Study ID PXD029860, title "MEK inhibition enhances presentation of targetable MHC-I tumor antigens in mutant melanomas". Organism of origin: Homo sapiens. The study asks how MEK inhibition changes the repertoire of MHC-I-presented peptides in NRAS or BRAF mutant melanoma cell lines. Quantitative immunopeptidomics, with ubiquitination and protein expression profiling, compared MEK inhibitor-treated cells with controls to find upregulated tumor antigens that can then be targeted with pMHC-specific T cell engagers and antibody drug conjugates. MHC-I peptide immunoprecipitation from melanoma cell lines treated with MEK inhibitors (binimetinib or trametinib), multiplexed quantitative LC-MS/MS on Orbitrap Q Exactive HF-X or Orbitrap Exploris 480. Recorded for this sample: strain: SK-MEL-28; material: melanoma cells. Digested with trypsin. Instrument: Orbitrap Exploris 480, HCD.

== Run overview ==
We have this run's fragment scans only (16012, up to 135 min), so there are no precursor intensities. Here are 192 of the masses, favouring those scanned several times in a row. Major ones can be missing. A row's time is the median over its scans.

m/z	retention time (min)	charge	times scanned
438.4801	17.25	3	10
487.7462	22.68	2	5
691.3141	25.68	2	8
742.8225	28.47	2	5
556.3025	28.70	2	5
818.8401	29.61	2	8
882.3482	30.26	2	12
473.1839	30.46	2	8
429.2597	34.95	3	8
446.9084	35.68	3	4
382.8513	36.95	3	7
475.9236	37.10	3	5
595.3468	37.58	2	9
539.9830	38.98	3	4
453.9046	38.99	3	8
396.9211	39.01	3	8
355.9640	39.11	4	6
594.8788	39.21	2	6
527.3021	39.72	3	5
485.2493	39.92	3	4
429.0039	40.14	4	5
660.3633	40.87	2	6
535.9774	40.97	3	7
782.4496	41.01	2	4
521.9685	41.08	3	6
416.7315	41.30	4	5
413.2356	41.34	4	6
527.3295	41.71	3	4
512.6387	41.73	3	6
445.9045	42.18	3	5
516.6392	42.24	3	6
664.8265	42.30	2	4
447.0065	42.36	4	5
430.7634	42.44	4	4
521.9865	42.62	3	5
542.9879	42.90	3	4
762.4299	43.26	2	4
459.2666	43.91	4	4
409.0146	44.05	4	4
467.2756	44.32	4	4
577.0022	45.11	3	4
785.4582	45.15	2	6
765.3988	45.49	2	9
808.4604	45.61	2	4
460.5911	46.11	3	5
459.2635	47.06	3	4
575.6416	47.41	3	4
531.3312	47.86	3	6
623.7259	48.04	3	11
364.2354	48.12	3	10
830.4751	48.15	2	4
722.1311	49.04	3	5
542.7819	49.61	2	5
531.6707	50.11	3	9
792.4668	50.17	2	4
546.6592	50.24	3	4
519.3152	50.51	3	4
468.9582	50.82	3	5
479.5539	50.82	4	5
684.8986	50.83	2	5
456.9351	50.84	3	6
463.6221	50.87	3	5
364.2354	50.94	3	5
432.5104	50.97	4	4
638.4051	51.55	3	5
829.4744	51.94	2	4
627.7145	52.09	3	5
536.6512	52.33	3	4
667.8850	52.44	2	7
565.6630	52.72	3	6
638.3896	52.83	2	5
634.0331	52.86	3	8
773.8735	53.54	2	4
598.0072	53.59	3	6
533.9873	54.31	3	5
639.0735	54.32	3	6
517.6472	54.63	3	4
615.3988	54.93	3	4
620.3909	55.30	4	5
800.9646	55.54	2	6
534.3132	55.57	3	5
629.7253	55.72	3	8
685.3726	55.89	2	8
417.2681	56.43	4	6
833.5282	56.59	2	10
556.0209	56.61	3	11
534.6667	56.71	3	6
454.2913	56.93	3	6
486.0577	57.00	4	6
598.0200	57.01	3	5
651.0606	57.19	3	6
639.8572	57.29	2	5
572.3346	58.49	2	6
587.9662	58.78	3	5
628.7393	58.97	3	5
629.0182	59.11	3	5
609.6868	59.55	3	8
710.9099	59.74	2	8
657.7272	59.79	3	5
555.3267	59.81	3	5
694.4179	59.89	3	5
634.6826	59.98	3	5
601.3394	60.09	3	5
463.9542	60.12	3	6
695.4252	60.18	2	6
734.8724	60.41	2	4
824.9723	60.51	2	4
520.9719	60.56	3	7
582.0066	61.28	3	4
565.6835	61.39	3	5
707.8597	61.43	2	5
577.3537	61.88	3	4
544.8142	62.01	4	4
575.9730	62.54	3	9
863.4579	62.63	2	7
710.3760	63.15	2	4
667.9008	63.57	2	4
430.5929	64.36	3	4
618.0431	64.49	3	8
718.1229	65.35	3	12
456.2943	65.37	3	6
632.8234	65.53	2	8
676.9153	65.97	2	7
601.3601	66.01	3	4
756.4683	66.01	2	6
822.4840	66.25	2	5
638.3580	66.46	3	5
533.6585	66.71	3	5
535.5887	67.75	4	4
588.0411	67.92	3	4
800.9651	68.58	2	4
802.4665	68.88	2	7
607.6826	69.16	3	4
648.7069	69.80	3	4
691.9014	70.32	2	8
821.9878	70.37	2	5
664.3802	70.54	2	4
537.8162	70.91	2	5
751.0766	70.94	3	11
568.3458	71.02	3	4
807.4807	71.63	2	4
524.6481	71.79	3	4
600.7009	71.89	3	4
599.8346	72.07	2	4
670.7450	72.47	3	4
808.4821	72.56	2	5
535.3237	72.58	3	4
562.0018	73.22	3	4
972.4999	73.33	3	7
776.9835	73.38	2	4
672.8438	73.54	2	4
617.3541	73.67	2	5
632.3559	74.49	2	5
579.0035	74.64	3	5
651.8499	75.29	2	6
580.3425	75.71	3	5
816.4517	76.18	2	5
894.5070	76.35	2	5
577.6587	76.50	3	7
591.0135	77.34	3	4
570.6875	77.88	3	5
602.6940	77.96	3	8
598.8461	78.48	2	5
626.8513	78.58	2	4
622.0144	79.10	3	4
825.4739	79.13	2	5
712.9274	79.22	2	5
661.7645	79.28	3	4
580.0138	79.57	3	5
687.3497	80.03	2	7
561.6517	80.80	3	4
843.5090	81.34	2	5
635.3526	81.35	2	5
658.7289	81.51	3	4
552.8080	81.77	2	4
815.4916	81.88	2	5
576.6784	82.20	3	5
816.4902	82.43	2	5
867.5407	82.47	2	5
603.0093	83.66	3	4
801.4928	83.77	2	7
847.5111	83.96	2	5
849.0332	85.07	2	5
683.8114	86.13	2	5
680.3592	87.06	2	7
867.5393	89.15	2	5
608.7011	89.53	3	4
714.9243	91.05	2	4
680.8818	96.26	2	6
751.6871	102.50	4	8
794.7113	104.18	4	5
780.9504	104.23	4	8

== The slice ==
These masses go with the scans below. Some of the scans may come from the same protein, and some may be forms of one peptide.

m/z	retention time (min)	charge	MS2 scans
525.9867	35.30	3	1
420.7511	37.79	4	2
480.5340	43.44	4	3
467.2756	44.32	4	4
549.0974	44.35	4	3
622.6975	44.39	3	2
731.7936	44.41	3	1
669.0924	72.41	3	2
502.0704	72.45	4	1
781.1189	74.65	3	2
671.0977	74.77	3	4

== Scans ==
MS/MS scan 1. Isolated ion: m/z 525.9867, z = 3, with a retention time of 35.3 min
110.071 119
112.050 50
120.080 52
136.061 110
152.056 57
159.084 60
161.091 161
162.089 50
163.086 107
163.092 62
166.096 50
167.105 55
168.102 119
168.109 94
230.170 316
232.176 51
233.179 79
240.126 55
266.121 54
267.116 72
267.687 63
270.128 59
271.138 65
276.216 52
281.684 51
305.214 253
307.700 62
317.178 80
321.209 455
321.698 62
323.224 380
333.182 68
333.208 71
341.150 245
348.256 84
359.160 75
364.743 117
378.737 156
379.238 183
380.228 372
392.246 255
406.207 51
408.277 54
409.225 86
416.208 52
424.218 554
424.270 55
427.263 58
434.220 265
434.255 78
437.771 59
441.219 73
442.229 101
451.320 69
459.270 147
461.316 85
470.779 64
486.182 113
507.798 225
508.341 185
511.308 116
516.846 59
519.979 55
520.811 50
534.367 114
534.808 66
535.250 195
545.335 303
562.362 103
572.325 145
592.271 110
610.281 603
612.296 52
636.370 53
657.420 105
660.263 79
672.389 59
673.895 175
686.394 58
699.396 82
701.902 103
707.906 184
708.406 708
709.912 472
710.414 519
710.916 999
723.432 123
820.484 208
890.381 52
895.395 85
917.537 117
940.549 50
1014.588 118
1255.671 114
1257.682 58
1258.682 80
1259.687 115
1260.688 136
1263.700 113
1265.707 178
Putative peptide: [TMTpro]-RTPPPSQGK[TMTpro] (0.99)
Interpreted peaks:
281.684: b2(2+)
305.214: tag ion
321.209: b3-H2O(2+)
321.698: b3-NH3(2+)
378.737: b4(2+)
427.263: b5(2+)
451.320: y1
459.270: y6(2+)
461.316: b1
470.779: b6(2+)
507.798: y7(2+)
508.341: y2
519.979: prec-H2O(3+)
534.367: a2
534.808: b7(2+)
545.335: b2-NH3
562.362: b2
723.432: y4
820.484: y5
917.537: y6
940.549: b6
1014.588: y7

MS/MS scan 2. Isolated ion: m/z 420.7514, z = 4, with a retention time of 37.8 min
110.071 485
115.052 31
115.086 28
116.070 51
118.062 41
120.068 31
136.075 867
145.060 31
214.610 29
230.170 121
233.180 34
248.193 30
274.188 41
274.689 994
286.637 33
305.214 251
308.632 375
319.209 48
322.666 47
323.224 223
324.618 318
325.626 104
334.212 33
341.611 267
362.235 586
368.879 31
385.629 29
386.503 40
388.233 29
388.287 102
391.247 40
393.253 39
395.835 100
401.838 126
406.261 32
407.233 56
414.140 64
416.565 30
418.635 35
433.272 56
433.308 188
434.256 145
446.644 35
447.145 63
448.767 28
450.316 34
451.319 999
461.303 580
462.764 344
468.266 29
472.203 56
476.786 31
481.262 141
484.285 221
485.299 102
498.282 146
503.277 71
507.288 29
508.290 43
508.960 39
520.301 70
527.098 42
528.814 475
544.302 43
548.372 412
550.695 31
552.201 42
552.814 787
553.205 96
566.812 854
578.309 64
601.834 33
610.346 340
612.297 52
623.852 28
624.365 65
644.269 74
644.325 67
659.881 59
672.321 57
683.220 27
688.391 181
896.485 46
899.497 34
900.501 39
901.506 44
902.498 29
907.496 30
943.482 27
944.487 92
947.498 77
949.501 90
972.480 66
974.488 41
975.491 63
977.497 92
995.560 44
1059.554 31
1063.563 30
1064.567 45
Putative peptide: [TMTpro]-GVYSGRAHPK[TMTpro] (0.99)
Interpreted peaks:
110.071: imm(H)
136.075: imm(Y)
145.060: SG internal
274.689: y2(2+)
305.214: tag ion
362.235: b1
407.233: y8(3+)
433.308: a2
451.319: y1
461.303: b2
462.764: b6(2+)
476.786: y6-NH3(2+)
485.299: y6(2+)
498.282: b7(2+)
520.301: y7-NH3(2+)
528.814: y7(2+)
548.372: y2
566.812: b8(2+)
601.834: y8-NH3(2+)
610.346: y8(2+)
624.365: b3
659.881: y9(2+)
907.496: b6-NH3
995.560: b7

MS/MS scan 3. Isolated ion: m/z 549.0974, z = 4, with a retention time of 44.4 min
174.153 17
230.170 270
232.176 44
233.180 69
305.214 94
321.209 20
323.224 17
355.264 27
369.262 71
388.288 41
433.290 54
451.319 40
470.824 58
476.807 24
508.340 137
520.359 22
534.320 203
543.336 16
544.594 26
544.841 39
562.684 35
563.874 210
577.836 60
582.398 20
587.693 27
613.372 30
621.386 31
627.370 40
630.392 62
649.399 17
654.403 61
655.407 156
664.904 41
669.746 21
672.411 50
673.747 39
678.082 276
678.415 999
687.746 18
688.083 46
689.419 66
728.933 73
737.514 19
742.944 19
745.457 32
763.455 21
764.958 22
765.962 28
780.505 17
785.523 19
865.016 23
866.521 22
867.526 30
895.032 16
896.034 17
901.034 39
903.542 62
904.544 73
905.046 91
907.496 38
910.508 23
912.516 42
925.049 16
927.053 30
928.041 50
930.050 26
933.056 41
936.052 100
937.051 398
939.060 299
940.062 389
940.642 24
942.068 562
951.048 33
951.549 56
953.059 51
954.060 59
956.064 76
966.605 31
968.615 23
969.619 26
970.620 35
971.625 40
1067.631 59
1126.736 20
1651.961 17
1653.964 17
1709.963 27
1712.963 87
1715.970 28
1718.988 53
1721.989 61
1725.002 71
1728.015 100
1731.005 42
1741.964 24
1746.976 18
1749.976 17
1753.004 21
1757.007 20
Putative peptide: [TMTpro]-K[TMTpro]QSDSVK[TMTpro]GK[TMTpro] (0.99)
Interpreted peaks:
305.214: tag ion
369.262: b1(2+)
433.290: b2(2+)
451.319: y1
470.824: y3(2+)
476.807: b3(2+)
508.340: y2
520.359: y4(2+)
534.320: b4(2+)
544.594: prec-H2O(4+)
544.841: prec-NH3(4+)
562.684: b7(3+)
563.874: y5(2+)
577.836: b5(2+)
621.386: y6(2+)
627.370: b6(2+)
664.904: y7(2+)
728.933: y8(2+)
737.514: b1
940.642: y3
1067.631: b4
1126.736: y5

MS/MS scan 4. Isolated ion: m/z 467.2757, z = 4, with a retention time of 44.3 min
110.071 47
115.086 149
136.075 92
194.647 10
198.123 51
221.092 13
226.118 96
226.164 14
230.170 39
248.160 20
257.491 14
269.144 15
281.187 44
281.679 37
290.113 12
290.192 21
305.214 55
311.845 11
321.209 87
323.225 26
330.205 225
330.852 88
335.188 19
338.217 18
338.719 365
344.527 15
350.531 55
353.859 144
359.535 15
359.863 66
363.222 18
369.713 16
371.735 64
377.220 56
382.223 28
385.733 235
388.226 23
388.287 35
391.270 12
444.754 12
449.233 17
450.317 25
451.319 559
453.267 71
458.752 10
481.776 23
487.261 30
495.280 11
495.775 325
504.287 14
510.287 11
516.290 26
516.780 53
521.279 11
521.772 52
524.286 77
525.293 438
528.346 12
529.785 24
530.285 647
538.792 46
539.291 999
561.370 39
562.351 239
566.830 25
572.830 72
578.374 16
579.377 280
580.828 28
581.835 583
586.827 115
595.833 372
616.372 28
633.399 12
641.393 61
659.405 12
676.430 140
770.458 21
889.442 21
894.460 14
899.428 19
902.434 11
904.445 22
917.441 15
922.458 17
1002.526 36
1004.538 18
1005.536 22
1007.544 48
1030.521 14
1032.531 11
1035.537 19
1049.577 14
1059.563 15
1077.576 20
Putative peptide: [TMTpro]-RTAHYGSLPQK[TMTpro] (0.99)
Interpreted peaks:
110.071: imm(H)
136.075: imm(Y)
198.123: PQ-CO internal
221.092: YG internal
226.118: PQ internal
226.164: y1(2+)
257.491: b4(3+)
281.679: y2-NH3(2+)
290.192: y2(2+)
305.214: tag ion
311.845: b5(3+)
330.205: y3-NH3(2+)
330.852: b6(3+)
338.719: y3(2+)
359.863: b7(3+)
377.220: b4-NH3(2+)
385.733: b4(2+)
451.319: y1
458.752: b5-NH3(2+)
487.261: b6-NH3(2+)
495.775: b6(2+)
530.285: b7-H2O(2+)
539.291: b7(2+)
561.370: y2-H2O
562.351: y2-NH3
579.377: y2
586.827: b8-H2O(2+)
595.833: b8(2+)
616.372: b3-NH3
633.399: b3
659.405: y3-NH3
676.430: y3
770.458: b4
1049.577: a7
1059.563: b7-H2O
1077.576: b7

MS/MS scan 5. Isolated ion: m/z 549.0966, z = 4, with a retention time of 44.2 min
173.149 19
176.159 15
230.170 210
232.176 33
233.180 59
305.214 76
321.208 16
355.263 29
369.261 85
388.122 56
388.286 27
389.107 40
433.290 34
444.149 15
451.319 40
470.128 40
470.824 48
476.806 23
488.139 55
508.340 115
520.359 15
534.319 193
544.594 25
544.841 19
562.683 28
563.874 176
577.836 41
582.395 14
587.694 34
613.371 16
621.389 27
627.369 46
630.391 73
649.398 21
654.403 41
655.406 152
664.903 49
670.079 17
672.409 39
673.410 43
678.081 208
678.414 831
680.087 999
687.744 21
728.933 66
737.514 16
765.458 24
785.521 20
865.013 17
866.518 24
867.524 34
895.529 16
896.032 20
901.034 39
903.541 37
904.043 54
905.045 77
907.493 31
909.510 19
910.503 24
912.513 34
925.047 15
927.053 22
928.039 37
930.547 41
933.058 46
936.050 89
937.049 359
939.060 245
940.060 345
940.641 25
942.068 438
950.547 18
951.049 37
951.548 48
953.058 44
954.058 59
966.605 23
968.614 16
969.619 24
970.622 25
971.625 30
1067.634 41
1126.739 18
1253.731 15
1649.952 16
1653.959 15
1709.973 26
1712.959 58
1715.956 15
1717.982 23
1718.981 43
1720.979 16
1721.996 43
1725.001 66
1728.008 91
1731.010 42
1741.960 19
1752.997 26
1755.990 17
The same precursor as scan 3 and at about the same time. Recurring here: scan 3's y3, y3(2+), y4(2+), y5, y5(2+), y6(2+), y7(2+) and y8(2+).
Putative peptide: [TMTpro]-K[TMTpro]QSDSVK[TMTpro]GK[TMTpro] (0.99)
Interpreted peaks:
305.214: tag ion
369.261: b1(2+)
433.290: b2(2+)
451.319: y1
470.824: y3(2+)
476.806: b3(2+)
508.340: y2
520.359: y4(2+)
534.319: b4(2+)
544.594: prec-H2O(4+)
544.841: prec-NH3(4+)
562.683: b7(3+)
563.874: y5(2+)
577.836: b5(2+)
621.389: y6(2+)
627.369: b6(2+)
664.903: y7(2+)
728.933: y8(2+)
737.514: b1
940.641: y3
1067.634: b4
1126.739: y5
1253.731: b6

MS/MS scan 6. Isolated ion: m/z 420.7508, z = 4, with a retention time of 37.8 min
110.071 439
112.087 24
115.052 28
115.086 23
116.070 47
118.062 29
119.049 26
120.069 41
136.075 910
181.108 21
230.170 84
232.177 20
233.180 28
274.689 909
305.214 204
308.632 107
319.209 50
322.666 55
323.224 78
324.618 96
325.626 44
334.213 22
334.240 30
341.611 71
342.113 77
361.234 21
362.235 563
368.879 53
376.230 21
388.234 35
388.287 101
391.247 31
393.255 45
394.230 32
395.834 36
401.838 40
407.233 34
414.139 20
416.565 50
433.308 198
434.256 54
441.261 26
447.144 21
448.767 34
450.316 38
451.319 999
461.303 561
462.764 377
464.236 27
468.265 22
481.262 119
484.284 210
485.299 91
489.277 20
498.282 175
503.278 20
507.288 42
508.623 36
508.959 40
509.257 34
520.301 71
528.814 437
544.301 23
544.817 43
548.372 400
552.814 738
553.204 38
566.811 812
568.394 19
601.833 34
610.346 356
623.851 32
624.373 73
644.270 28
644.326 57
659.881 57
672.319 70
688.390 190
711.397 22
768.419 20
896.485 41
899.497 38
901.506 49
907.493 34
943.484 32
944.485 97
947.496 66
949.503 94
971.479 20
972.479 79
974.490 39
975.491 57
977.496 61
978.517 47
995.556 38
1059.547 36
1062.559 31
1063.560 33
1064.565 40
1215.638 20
Same precursor as scan 2 and at about the same time. Recurring here: scan 2's y1, y2, y2(2+), y6(2+), y7(2+), y8(2+), y8(3+) and y9(2+).
Putative peptide: [TMTpro]-GVYSGRAHPK[TMTpro] (0.99)
Interpreted peaks:
110.071: imm(H)
112.087: imm(R-NH3)
136.075: imm(Y)
274.689: y2(2+)
305.214: tag ion
334.240: a1
362.235: b1
407.233: y8(3+)
433.308: a2
451.319: y1
461.303: b2
462.764: b6(2+)
485.299: y6(2+)
489.277: b7-H2O(2+)
498.282: b7(2+)
520.301: y7-NH3(2+)
528.814: y7(2+)
548.372: y2
566.811: b8(2+)
601.833: y8-NH3(2+)
610.346: y8(2+)
659.881: y9(2+)
711.397: b4
768.419: b5
907.493: b6-NH3
995.556: b7

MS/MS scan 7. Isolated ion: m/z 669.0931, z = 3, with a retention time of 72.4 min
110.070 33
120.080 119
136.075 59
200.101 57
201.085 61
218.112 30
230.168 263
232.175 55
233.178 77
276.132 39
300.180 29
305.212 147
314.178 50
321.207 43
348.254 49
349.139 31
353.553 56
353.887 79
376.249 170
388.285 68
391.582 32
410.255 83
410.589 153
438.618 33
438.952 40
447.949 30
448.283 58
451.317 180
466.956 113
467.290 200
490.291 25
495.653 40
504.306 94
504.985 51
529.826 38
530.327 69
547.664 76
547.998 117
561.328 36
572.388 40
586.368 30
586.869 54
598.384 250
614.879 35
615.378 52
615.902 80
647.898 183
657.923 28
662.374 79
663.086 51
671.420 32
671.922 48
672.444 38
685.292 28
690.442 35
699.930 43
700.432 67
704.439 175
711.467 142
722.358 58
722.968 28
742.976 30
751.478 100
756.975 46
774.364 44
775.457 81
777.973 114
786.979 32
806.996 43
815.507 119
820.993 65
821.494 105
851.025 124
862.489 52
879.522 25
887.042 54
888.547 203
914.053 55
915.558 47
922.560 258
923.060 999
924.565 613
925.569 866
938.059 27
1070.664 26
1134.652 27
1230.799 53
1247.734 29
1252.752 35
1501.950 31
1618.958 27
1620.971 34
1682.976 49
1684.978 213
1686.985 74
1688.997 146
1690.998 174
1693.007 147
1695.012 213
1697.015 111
Putative peptide: [TMTpro]-AQGTLSK[TMTpro]IFK[TMTpro] (0.99)
Interpreted peaks:
120.080: imm(F)
305.212: tag ion
348.254: a1
376.249: b1
451.317: y1
504.306: b2
561.328: b3
572.388: y4(2+)
598.384: y2
615.902: y5(2+)
647.898: b7(2+)
662.374: b4
663.086: prec-H2O(3+)
672.444: y6(2+)
704.439: b8(2+)
711.467: y3
722.968: y7(2+)
751.478: y8(2+)
775.457: b5
777.973: b9(2+)
806.996: y9-NH3(2+)
815.507: y9(2+)
862.489: b6
1230.799: y5
1501.950: y8

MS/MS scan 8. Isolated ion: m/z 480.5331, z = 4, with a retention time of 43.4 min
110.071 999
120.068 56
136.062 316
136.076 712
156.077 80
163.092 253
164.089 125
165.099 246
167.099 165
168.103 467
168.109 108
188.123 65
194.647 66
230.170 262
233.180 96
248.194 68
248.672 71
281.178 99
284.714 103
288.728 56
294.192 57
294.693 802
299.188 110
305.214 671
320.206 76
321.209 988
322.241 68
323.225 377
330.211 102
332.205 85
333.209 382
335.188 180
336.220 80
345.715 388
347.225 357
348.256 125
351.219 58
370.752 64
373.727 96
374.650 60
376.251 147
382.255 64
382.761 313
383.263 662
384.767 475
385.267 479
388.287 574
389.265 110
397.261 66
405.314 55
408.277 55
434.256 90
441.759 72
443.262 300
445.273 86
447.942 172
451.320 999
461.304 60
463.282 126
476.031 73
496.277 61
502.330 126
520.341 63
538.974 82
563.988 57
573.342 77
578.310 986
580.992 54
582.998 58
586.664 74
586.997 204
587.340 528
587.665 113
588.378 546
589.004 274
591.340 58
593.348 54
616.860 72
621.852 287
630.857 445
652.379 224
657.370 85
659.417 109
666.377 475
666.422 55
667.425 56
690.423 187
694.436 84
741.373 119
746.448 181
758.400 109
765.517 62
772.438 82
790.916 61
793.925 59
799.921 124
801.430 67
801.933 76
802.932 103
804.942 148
Putative peptide: [TMTpro]-ASDYK[TMTpro]SAHK[TMTpro] (0.99)
Interpreted peaks:
110.071: imm(H)
136.076: imm(Y)
294.693: y2(2+)
305.214: tag ion
330.211: y3(2+)
348.256: a1
373.727: y4(2+)
376.251: b1
445.273: b2-H2O
447.942: y6(3+)
451.320: y1
463.282: b2
476.031: prec-H2O(4+)
578.310: b3
587.340: b5(2+)
588.378: y2
621.852: b6-H2O(2+)
630.857: b6(2+)
657.370: b7-H2O(2+)
659.417: y3
666.377: b7(2+)
741.373: b4
746.448: y4
772.438: y8(2+)

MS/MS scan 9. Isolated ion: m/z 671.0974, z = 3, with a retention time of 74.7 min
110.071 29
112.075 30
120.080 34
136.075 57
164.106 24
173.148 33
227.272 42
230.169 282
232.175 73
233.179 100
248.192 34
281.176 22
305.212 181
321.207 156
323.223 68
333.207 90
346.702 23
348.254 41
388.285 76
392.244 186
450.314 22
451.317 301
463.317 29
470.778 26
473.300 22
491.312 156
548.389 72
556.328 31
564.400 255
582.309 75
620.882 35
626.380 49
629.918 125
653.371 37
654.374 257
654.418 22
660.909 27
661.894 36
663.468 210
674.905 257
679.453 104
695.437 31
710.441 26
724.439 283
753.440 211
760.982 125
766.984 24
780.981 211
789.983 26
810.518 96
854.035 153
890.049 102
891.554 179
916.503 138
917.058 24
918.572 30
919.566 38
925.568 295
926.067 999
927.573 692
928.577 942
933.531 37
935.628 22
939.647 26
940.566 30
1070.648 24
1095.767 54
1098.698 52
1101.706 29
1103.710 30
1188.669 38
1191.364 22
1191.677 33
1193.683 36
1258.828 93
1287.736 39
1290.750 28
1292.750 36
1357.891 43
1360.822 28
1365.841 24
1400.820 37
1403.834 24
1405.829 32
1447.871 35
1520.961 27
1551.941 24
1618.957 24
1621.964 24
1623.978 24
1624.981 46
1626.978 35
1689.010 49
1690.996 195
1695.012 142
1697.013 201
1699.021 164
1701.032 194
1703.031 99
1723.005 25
Putative peptide: [TMTpro]-SVYVYK[TMTpro]VLK[TMTpro] (0.99)
Interpreted peaks:
136.075: imm(Y)
305.212: tag ion
392.244: b1
451.317: y1
463.317: a2
473.300: b2-H2O
491.312: b2
548.389: y4(2+)
564.400: y2
626.380: a3
629.918: y5(2+)
654.374: b3
663.468: y3
674.905: b6(2+)
679.453: y6(2+)
695.437: VYK[TMTpro] internal
724.439: b7(2+)
753.440: b4
760.982: y7(2+)
780.981: b8(2+)
810.518: y8(2+)
916.503: b5
1095.767: y4
1258.828: y5
1357.891: y6
1447.871: b7
1520.961: y7

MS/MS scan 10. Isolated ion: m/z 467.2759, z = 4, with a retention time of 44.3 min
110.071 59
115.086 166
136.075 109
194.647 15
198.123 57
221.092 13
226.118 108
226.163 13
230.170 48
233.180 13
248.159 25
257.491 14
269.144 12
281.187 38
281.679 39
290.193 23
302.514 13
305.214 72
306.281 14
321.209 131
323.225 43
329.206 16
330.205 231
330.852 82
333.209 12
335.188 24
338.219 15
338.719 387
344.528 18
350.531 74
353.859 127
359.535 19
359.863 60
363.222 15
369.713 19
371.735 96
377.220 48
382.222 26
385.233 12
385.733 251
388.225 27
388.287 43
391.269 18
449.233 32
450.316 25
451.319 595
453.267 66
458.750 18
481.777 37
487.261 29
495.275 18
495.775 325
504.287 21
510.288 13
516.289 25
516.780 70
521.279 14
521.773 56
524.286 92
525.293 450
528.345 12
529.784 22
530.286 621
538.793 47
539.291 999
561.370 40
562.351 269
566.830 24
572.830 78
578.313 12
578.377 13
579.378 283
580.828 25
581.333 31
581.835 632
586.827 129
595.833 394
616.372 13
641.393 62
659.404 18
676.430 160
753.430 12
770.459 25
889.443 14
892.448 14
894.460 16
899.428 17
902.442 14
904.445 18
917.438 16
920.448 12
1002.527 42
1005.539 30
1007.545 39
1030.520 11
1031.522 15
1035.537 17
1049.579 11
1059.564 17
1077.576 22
Same precursor as scan 4 and at about the same time. Shared peaks include that scan's b7(3+), b8(2+), y1, y1(2+), y2, y2(2+), y3 and y3(2+).
Putative peptide: [TMTpro]-RTAHYGSLPQK[TMTpro] (0.99)
Interpreted peaks:
110.071: imm(H)
136.075: imm(Y)
198.123: PQ-CO internal
221.092: YG internal
226.118: PQ internal
226.163: y1(2+)
257.491: b4(3+)
281.679: y2-NH3(2+)
290.193: y2(2+)
305.214: tag ion
330.205: y3-NH3(2+)
330.852: b6(3+)
338.719: y3(2+)
359.863: b7(3+)
377.220: b4-NH3(2+)
385.733: b4(2+)
451.319: y1
458.750: b5-NH3(2+)
487.261: b6-NH3(2+)
495.775: b6(2+)
530.286: b7-H2O(2+)
539.291: b7(2+)
561.370: y2-H2O
562.351: y2-NH3
579.378: y2
586.827: b8-H2O(2+)
595.833: b8(2+)
616.372: b3-NH3
659.404: y3-NH3
676.430: y3
753.430: b4-NH3
770.459: b4
1049.579: a7
1059.564: b7-H2O
1077.576: b7

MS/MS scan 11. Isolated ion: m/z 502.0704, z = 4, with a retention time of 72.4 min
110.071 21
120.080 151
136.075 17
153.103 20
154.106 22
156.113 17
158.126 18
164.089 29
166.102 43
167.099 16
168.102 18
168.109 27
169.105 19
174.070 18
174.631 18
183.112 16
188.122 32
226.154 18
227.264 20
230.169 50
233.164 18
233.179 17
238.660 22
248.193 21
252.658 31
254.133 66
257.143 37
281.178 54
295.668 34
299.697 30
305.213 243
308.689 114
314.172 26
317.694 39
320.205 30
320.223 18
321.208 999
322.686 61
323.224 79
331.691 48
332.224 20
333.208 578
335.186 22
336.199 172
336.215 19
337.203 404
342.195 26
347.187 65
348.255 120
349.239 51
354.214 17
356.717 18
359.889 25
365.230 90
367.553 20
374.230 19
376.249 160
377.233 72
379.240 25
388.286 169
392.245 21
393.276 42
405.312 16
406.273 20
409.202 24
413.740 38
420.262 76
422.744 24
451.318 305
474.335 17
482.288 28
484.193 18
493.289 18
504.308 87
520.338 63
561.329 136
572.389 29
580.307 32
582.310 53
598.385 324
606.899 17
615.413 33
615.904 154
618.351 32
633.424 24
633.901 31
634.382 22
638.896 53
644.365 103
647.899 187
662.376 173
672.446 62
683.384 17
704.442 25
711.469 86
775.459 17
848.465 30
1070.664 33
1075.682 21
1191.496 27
The same neutral mass as scan 7, at another charge and at about the same time. Recurring here: scan 7's b7(2+), b8(2+), y1, y2, y3, y4(2+), y5(2+) and y6(2+).
Putative peptide: [TMTpro]-AQGTLSK[TMTpro]IFK[TMTpro] (0.99)
Interpreted peaks:
120.080: imm(F)
299.697: y2(2+)
305.213: tag ion
348.255: a1
376.249: b1
451.318: y1
504.308: b2
561.329: b3
572.389: y4(2+)
598.385: y2
606.899: y5-H2O(2+)
615.413: LSK[TMTpro]-H2O internal
615.904: y5(2+)
633.424: LSK[TMTpro] internal
634.382: a4
638.896: b7-H2O(2+)
644.365: b4-H2O
647.899: b7(2+)
662.376: b4
672.446: y6(2+)
704.442: b8(2+)
711.469: y3
775.459: b5

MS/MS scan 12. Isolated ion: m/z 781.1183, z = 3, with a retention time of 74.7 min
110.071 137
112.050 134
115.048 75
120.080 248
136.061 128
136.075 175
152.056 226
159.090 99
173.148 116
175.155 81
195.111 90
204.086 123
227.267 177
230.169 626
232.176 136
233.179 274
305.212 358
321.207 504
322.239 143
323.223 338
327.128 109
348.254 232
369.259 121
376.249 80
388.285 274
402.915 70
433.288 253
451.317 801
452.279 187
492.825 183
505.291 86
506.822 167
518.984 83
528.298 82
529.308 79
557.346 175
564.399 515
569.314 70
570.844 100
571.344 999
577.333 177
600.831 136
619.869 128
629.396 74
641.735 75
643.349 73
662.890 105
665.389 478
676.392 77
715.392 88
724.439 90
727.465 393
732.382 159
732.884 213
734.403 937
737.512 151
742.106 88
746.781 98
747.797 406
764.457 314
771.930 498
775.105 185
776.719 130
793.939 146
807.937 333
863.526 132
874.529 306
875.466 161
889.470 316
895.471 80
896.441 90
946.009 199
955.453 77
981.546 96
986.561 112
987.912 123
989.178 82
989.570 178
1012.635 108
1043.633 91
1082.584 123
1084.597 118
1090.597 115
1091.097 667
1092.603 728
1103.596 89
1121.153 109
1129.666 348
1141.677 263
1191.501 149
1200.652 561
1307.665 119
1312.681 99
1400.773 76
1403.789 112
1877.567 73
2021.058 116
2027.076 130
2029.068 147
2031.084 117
Putative peptide: [TMTpro]-K[TMTpro]QFEPNDFYLK[TMTpro] (0.99)
Interpreted peaks:
120.080: imm(F)
136.075: imm(Y)
305.212: tag ion
327.128: PND internal
369.259: b1(2+)
433.288: b2(2+)
451.317: y1
506.822: b3(2+)
564.399: y2
571.344: b4(2+)
600.831: y7(2+)
619.869: b5(2+)
727.465: y3
734.403: b7(2+)
737.512: b1
775.105: prec-H2O(3+)
807.937: b8(2+)
874.529: y4
889.470: b9(2+)
946.009: b10(2+)
1012.635: b3
1103.596: y6
1141.677: b4
1200.652: y7

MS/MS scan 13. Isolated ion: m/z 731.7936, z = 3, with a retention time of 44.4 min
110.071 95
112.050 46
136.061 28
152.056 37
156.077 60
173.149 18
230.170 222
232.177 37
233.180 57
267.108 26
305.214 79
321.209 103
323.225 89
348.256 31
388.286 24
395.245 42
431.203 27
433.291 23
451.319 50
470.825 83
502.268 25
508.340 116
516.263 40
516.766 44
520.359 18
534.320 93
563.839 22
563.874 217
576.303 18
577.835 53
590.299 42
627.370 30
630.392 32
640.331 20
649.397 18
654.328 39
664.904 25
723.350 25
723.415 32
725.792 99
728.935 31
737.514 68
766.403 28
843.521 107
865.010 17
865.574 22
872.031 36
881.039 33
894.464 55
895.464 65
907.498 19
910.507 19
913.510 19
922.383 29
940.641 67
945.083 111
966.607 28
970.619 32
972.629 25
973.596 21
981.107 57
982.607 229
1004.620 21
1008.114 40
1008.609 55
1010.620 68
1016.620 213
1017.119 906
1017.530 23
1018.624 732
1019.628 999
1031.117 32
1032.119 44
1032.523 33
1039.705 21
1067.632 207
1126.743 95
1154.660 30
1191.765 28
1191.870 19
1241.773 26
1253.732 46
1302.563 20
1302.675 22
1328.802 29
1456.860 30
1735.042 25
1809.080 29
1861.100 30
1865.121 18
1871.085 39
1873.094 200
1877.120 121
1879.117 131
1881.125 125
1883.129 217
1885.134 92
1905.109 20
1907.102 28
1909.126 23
Same neutral mass as scan 3, in a different charge state and at about the same time. The peaks in common include scan 3's y2, y3, y3(2+), y4(2+), y5, y5(2+), y7(2+) and y8(2+).
Putative peptide: [TMTpro]-K[TMTpro]QSDSVK[TMTpro]GK[TMTpro] (0.99)
Interpreted peaks:
305.214: tag ion
433.291: b2(2+)
451.319: y1
470.825: y3(2+)
508.340: y2
520.359: y4(2+)
534.320: b4(2+)
563.874: y5(2+)
577.835: b5(2+)
627.370: b6(2+)
664.904: y7(2+)
725.792: prec-H2O(3+)
728.935: y8(2+)
737.514: b1
843.521: b7(2+)
865.574: b2
872.031: b8(2+)
940.641: y3
1039.705: y4
1067.632: b4
1126.743: y5
1154.660: b5
1241.773: y6
1253.732: b6
1328.802: y7
1456.860: y8

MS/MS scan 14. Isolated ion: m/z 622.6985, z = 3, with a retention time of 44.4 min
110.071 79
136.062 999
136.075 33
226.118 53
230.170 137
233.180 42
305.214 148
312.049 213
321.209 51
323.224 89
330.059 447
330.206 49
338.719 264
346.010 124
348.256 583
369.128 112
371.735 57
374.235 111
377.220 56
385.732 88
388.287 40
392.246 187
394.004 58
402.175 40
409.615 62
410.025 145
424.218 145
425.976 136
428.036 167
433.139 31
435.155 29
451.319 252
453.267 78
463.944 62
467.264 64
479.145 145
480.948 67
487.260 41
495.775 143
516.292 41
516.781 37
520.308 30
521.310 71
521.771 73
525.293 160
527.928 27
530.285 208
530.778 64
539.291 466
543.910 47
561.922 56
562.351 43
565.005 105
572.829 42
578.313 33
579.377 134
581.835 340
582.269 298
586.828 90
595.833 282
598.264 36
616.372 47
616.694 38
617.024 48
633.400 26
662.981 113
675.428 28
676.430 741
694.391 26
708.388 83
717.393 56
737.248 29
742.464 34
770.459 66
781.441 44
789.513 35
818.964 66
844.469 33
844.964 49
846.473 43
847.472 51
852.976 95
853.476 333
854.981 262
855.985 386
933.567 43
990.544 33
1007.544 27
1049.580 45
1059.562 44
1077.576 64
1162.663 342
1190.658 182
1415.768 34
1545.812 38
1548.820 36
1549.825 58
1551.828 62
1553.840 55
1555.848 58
The same neutral mass as scan 4, in a different charge state and at about the same time. Recurring here: scan 4's b6(2+), b7, b7(2+), b8(2+), y1, y2, y3 and y3(2+).
Putative peptide: [TMTpro]-RTAHYGSLPQK[TMTpro] (0.99)
Interpreted peaks:
110.071: imm(H)
136.075: imm(Y)
305.214: tag ion
330.206: y3-NH3(2+)
338.719: y3(2+)
377.220: b4-NH3(2+)
385.732: b4(2+)
451.319: y1
467.264: b5(2+)
487.260: b6-NH3(2+)
495.775: b6(2+)
530.285: b7-H2O(2+)
530.778: b7-NH3(2+)
539.291: b7(2+)
562.351: y2-NH3
579.377: y2
586.828: b8-H2O(2+)
595.833: b8(2+)
616.372: b3-NH3
616.694: prec-H2O(3+)
617.024: prec-NH3(3+)
633.400: b3
676.430: y3
694.391: y10-H2O(2+)
708.388: b10(2+)
742.464: a4
770.459: b4
789.513: y4
933.567: y6
990.544: b6
1049.580: a7
1059.562: b7-H2O
1077.576: b7
1162.663: a8
1190.658: b8
1415.768: b10

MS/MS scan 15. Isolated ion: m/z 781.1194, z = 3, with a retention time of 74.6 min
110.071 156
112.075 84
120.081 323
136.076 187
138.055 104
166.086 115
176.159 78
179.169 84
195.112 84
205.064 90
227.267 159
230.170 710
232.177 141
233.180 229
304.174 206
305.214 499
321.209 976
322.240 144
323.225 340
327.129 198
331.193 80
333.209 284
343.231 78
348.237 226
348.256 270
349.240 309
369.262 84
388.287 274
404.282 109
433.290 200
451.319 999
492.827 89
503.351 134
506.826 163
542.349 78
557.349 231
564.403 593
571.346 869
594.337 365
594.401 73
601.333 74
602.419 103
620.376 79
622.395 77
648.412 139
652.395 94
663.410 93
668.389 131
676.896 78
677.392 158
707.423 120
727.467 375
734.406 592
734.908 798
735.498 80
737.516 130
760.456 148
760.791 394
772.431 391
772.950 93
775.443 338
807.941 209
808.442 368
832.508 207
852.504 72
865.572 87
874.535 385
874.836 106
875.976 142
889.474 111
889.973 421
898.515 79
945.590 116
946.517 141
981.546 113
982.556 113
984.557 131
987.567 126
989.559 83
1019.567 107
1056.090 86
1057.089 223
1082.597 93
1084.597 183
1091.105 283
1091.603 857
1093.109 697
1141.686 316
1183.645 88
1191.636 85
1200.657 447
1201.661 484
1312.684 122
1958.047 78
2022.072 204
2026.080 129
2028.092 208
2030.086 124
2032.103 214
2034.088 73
Same precursor as scan 12 and at about the same time. Shared peaks include that scan's b7(2+), b8(2+), b9(2+), y1, y2, y3, y4 and y7.
Putative peptide: [TMTpro]-K[TMTpro]QFEPNDFYLK[TMTpro] (0.99)
Interpreted peaks:
120.081: imm(F)
136.076: imm(Y)
305.214: tag ion
327.129: PND internal
369.262: b1(2+)
433.290: b2(2+)
451.319: y1
506.826: b3(2+)
564.403: y2
571.346: b4(2+)
676.896: b6(2+)
727.467: y3
734.406: b7(2+)
734.908: b7(2+) M+1
737.516: b1
775.443: prec-NH3(3+)
807.941: b8(2+)
808.442: b8(2+) M+1
865.572: b2
874.535: y4
889.474: b9(2+)
989.559: y5
1141.686: b4
1200.657: y7
1201.661: y7 M+1
1312.684: y8-NH3

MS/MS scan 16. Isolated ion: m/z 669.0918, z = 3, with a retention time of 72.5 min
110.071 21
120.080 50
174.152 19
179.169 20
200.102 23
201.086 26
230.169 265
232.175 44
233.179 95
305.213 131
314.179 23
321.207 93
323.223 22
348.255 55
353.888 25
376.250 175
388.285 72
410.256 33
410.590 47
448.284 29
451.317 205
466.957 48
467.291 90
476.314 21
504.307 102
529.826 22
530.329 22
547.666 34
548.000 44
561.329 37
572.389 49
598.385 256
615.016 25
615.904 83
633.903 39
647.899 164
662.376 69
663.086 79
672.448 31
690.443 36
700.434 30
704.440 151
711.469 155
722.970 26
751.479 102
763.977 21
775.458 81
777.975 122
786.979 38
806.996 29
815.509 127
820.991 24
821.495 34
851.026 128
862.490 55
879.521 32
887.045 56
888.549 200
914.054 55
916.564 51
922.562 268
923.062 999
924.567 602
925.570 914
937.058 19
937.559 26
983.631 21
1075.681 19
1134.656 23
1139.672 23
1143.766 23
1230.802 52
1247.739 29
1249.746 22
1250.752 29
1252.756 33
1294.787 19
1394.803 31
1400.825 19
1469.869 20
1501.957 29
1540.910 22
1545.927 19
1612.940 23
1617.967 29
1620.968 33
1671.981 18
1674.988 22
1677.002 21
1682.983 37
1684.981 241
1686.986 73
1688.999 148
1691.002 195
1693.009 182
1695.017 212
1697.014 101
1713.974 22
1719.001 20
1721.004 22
The same neutral mass as scan 11, in a different charge state and at about the same time. Shared peaks include that scan's b7(2+), b8(2+), y1, y2, y3, y4(2+), y5(2+) and y6(2+).
Putative peptide: [TMTpro]-AQGTLSK[TMTpro]IFK[TMTpro] (0.99)
Interpreted peaks:
120.080: imm(F)
305.213: tag ion
348.255: a1
376.250: b1
451.317: y1
476.314: a2
504.307: b2
561.329: b3
572.389: y4(2+)
598.385: y2
615.904: y5(2+)
647.899: b7(2+)
662.376: b4
663.086: prec-H2O(3+)
672.448: y6(2+)
704.440: b8(2+)
711.469: y3
722.970: y7(2+)
751.479: y8(2+)
775.458: b5
777.975: b9(2+)
806.996: y9-NH3(2+)
815.509: y9(2+)
862.490: b6
1143.766: y4
1230.802: y5
1294.787: b7
1501.957: y8

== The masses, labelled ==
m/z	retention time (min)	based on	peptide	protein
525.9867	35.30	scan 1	[TMTpro]-RTPPPSQGK[TMTpro]	MBP
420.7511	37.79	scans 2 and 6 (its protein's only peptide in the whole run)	[TMTpro]-GVYSGRAHPK[TMTpro]	CAPS (rests on one peptide)
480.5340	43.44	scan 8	[TMTpro]-ASDYK[TMTpro]SAHK[TMTpro]	MBP
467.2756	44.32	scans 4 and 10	[TMTpro]-RTAHYGSLPQK[TMTpro]	MBP
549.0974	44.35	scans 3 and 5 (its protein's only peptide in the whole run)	[TMTpro]-K[TMTpro]QSDSVK[TMTpro]GK[TMTpro]	SERF2 (rests on one peptide)
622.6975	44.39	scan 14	[TMTpro]-RTAHYGSLPQK[TMTpro]	MBP
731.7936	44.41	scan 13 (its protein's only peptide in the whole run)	[TMTpro]-K[TMTpro]QSDSVK[TMTpro]GK[TMTpro]	SERF2 (rests on one peptide)
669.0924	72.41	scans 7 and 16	[TMTpro]-AQGTLSK[TMTpro]IFK[TMTpro]	MBP
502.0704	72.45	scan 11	[TMTpro]-AQGTLSK[TMTpro]IFK[TMTpro]	MBP
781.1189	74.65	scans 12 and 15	[TMTpro]-K[TMTpro]QFEPNDFYLK[TMTpro]	ADNP
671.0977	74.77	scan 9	[TMTpro]-SVYVYK[TMTpro]VLK[TMTpro]	H2BC5 (or a close relative)

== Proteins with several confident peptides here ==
- Scans 1, 4, 7, 8, 10, 11, 14 and 16: 4 peptides of Myelin basic protein (MBP, P02686). These scans cover residues 199-209, 231-239, 265-273 and 280-289 of its 304 residues.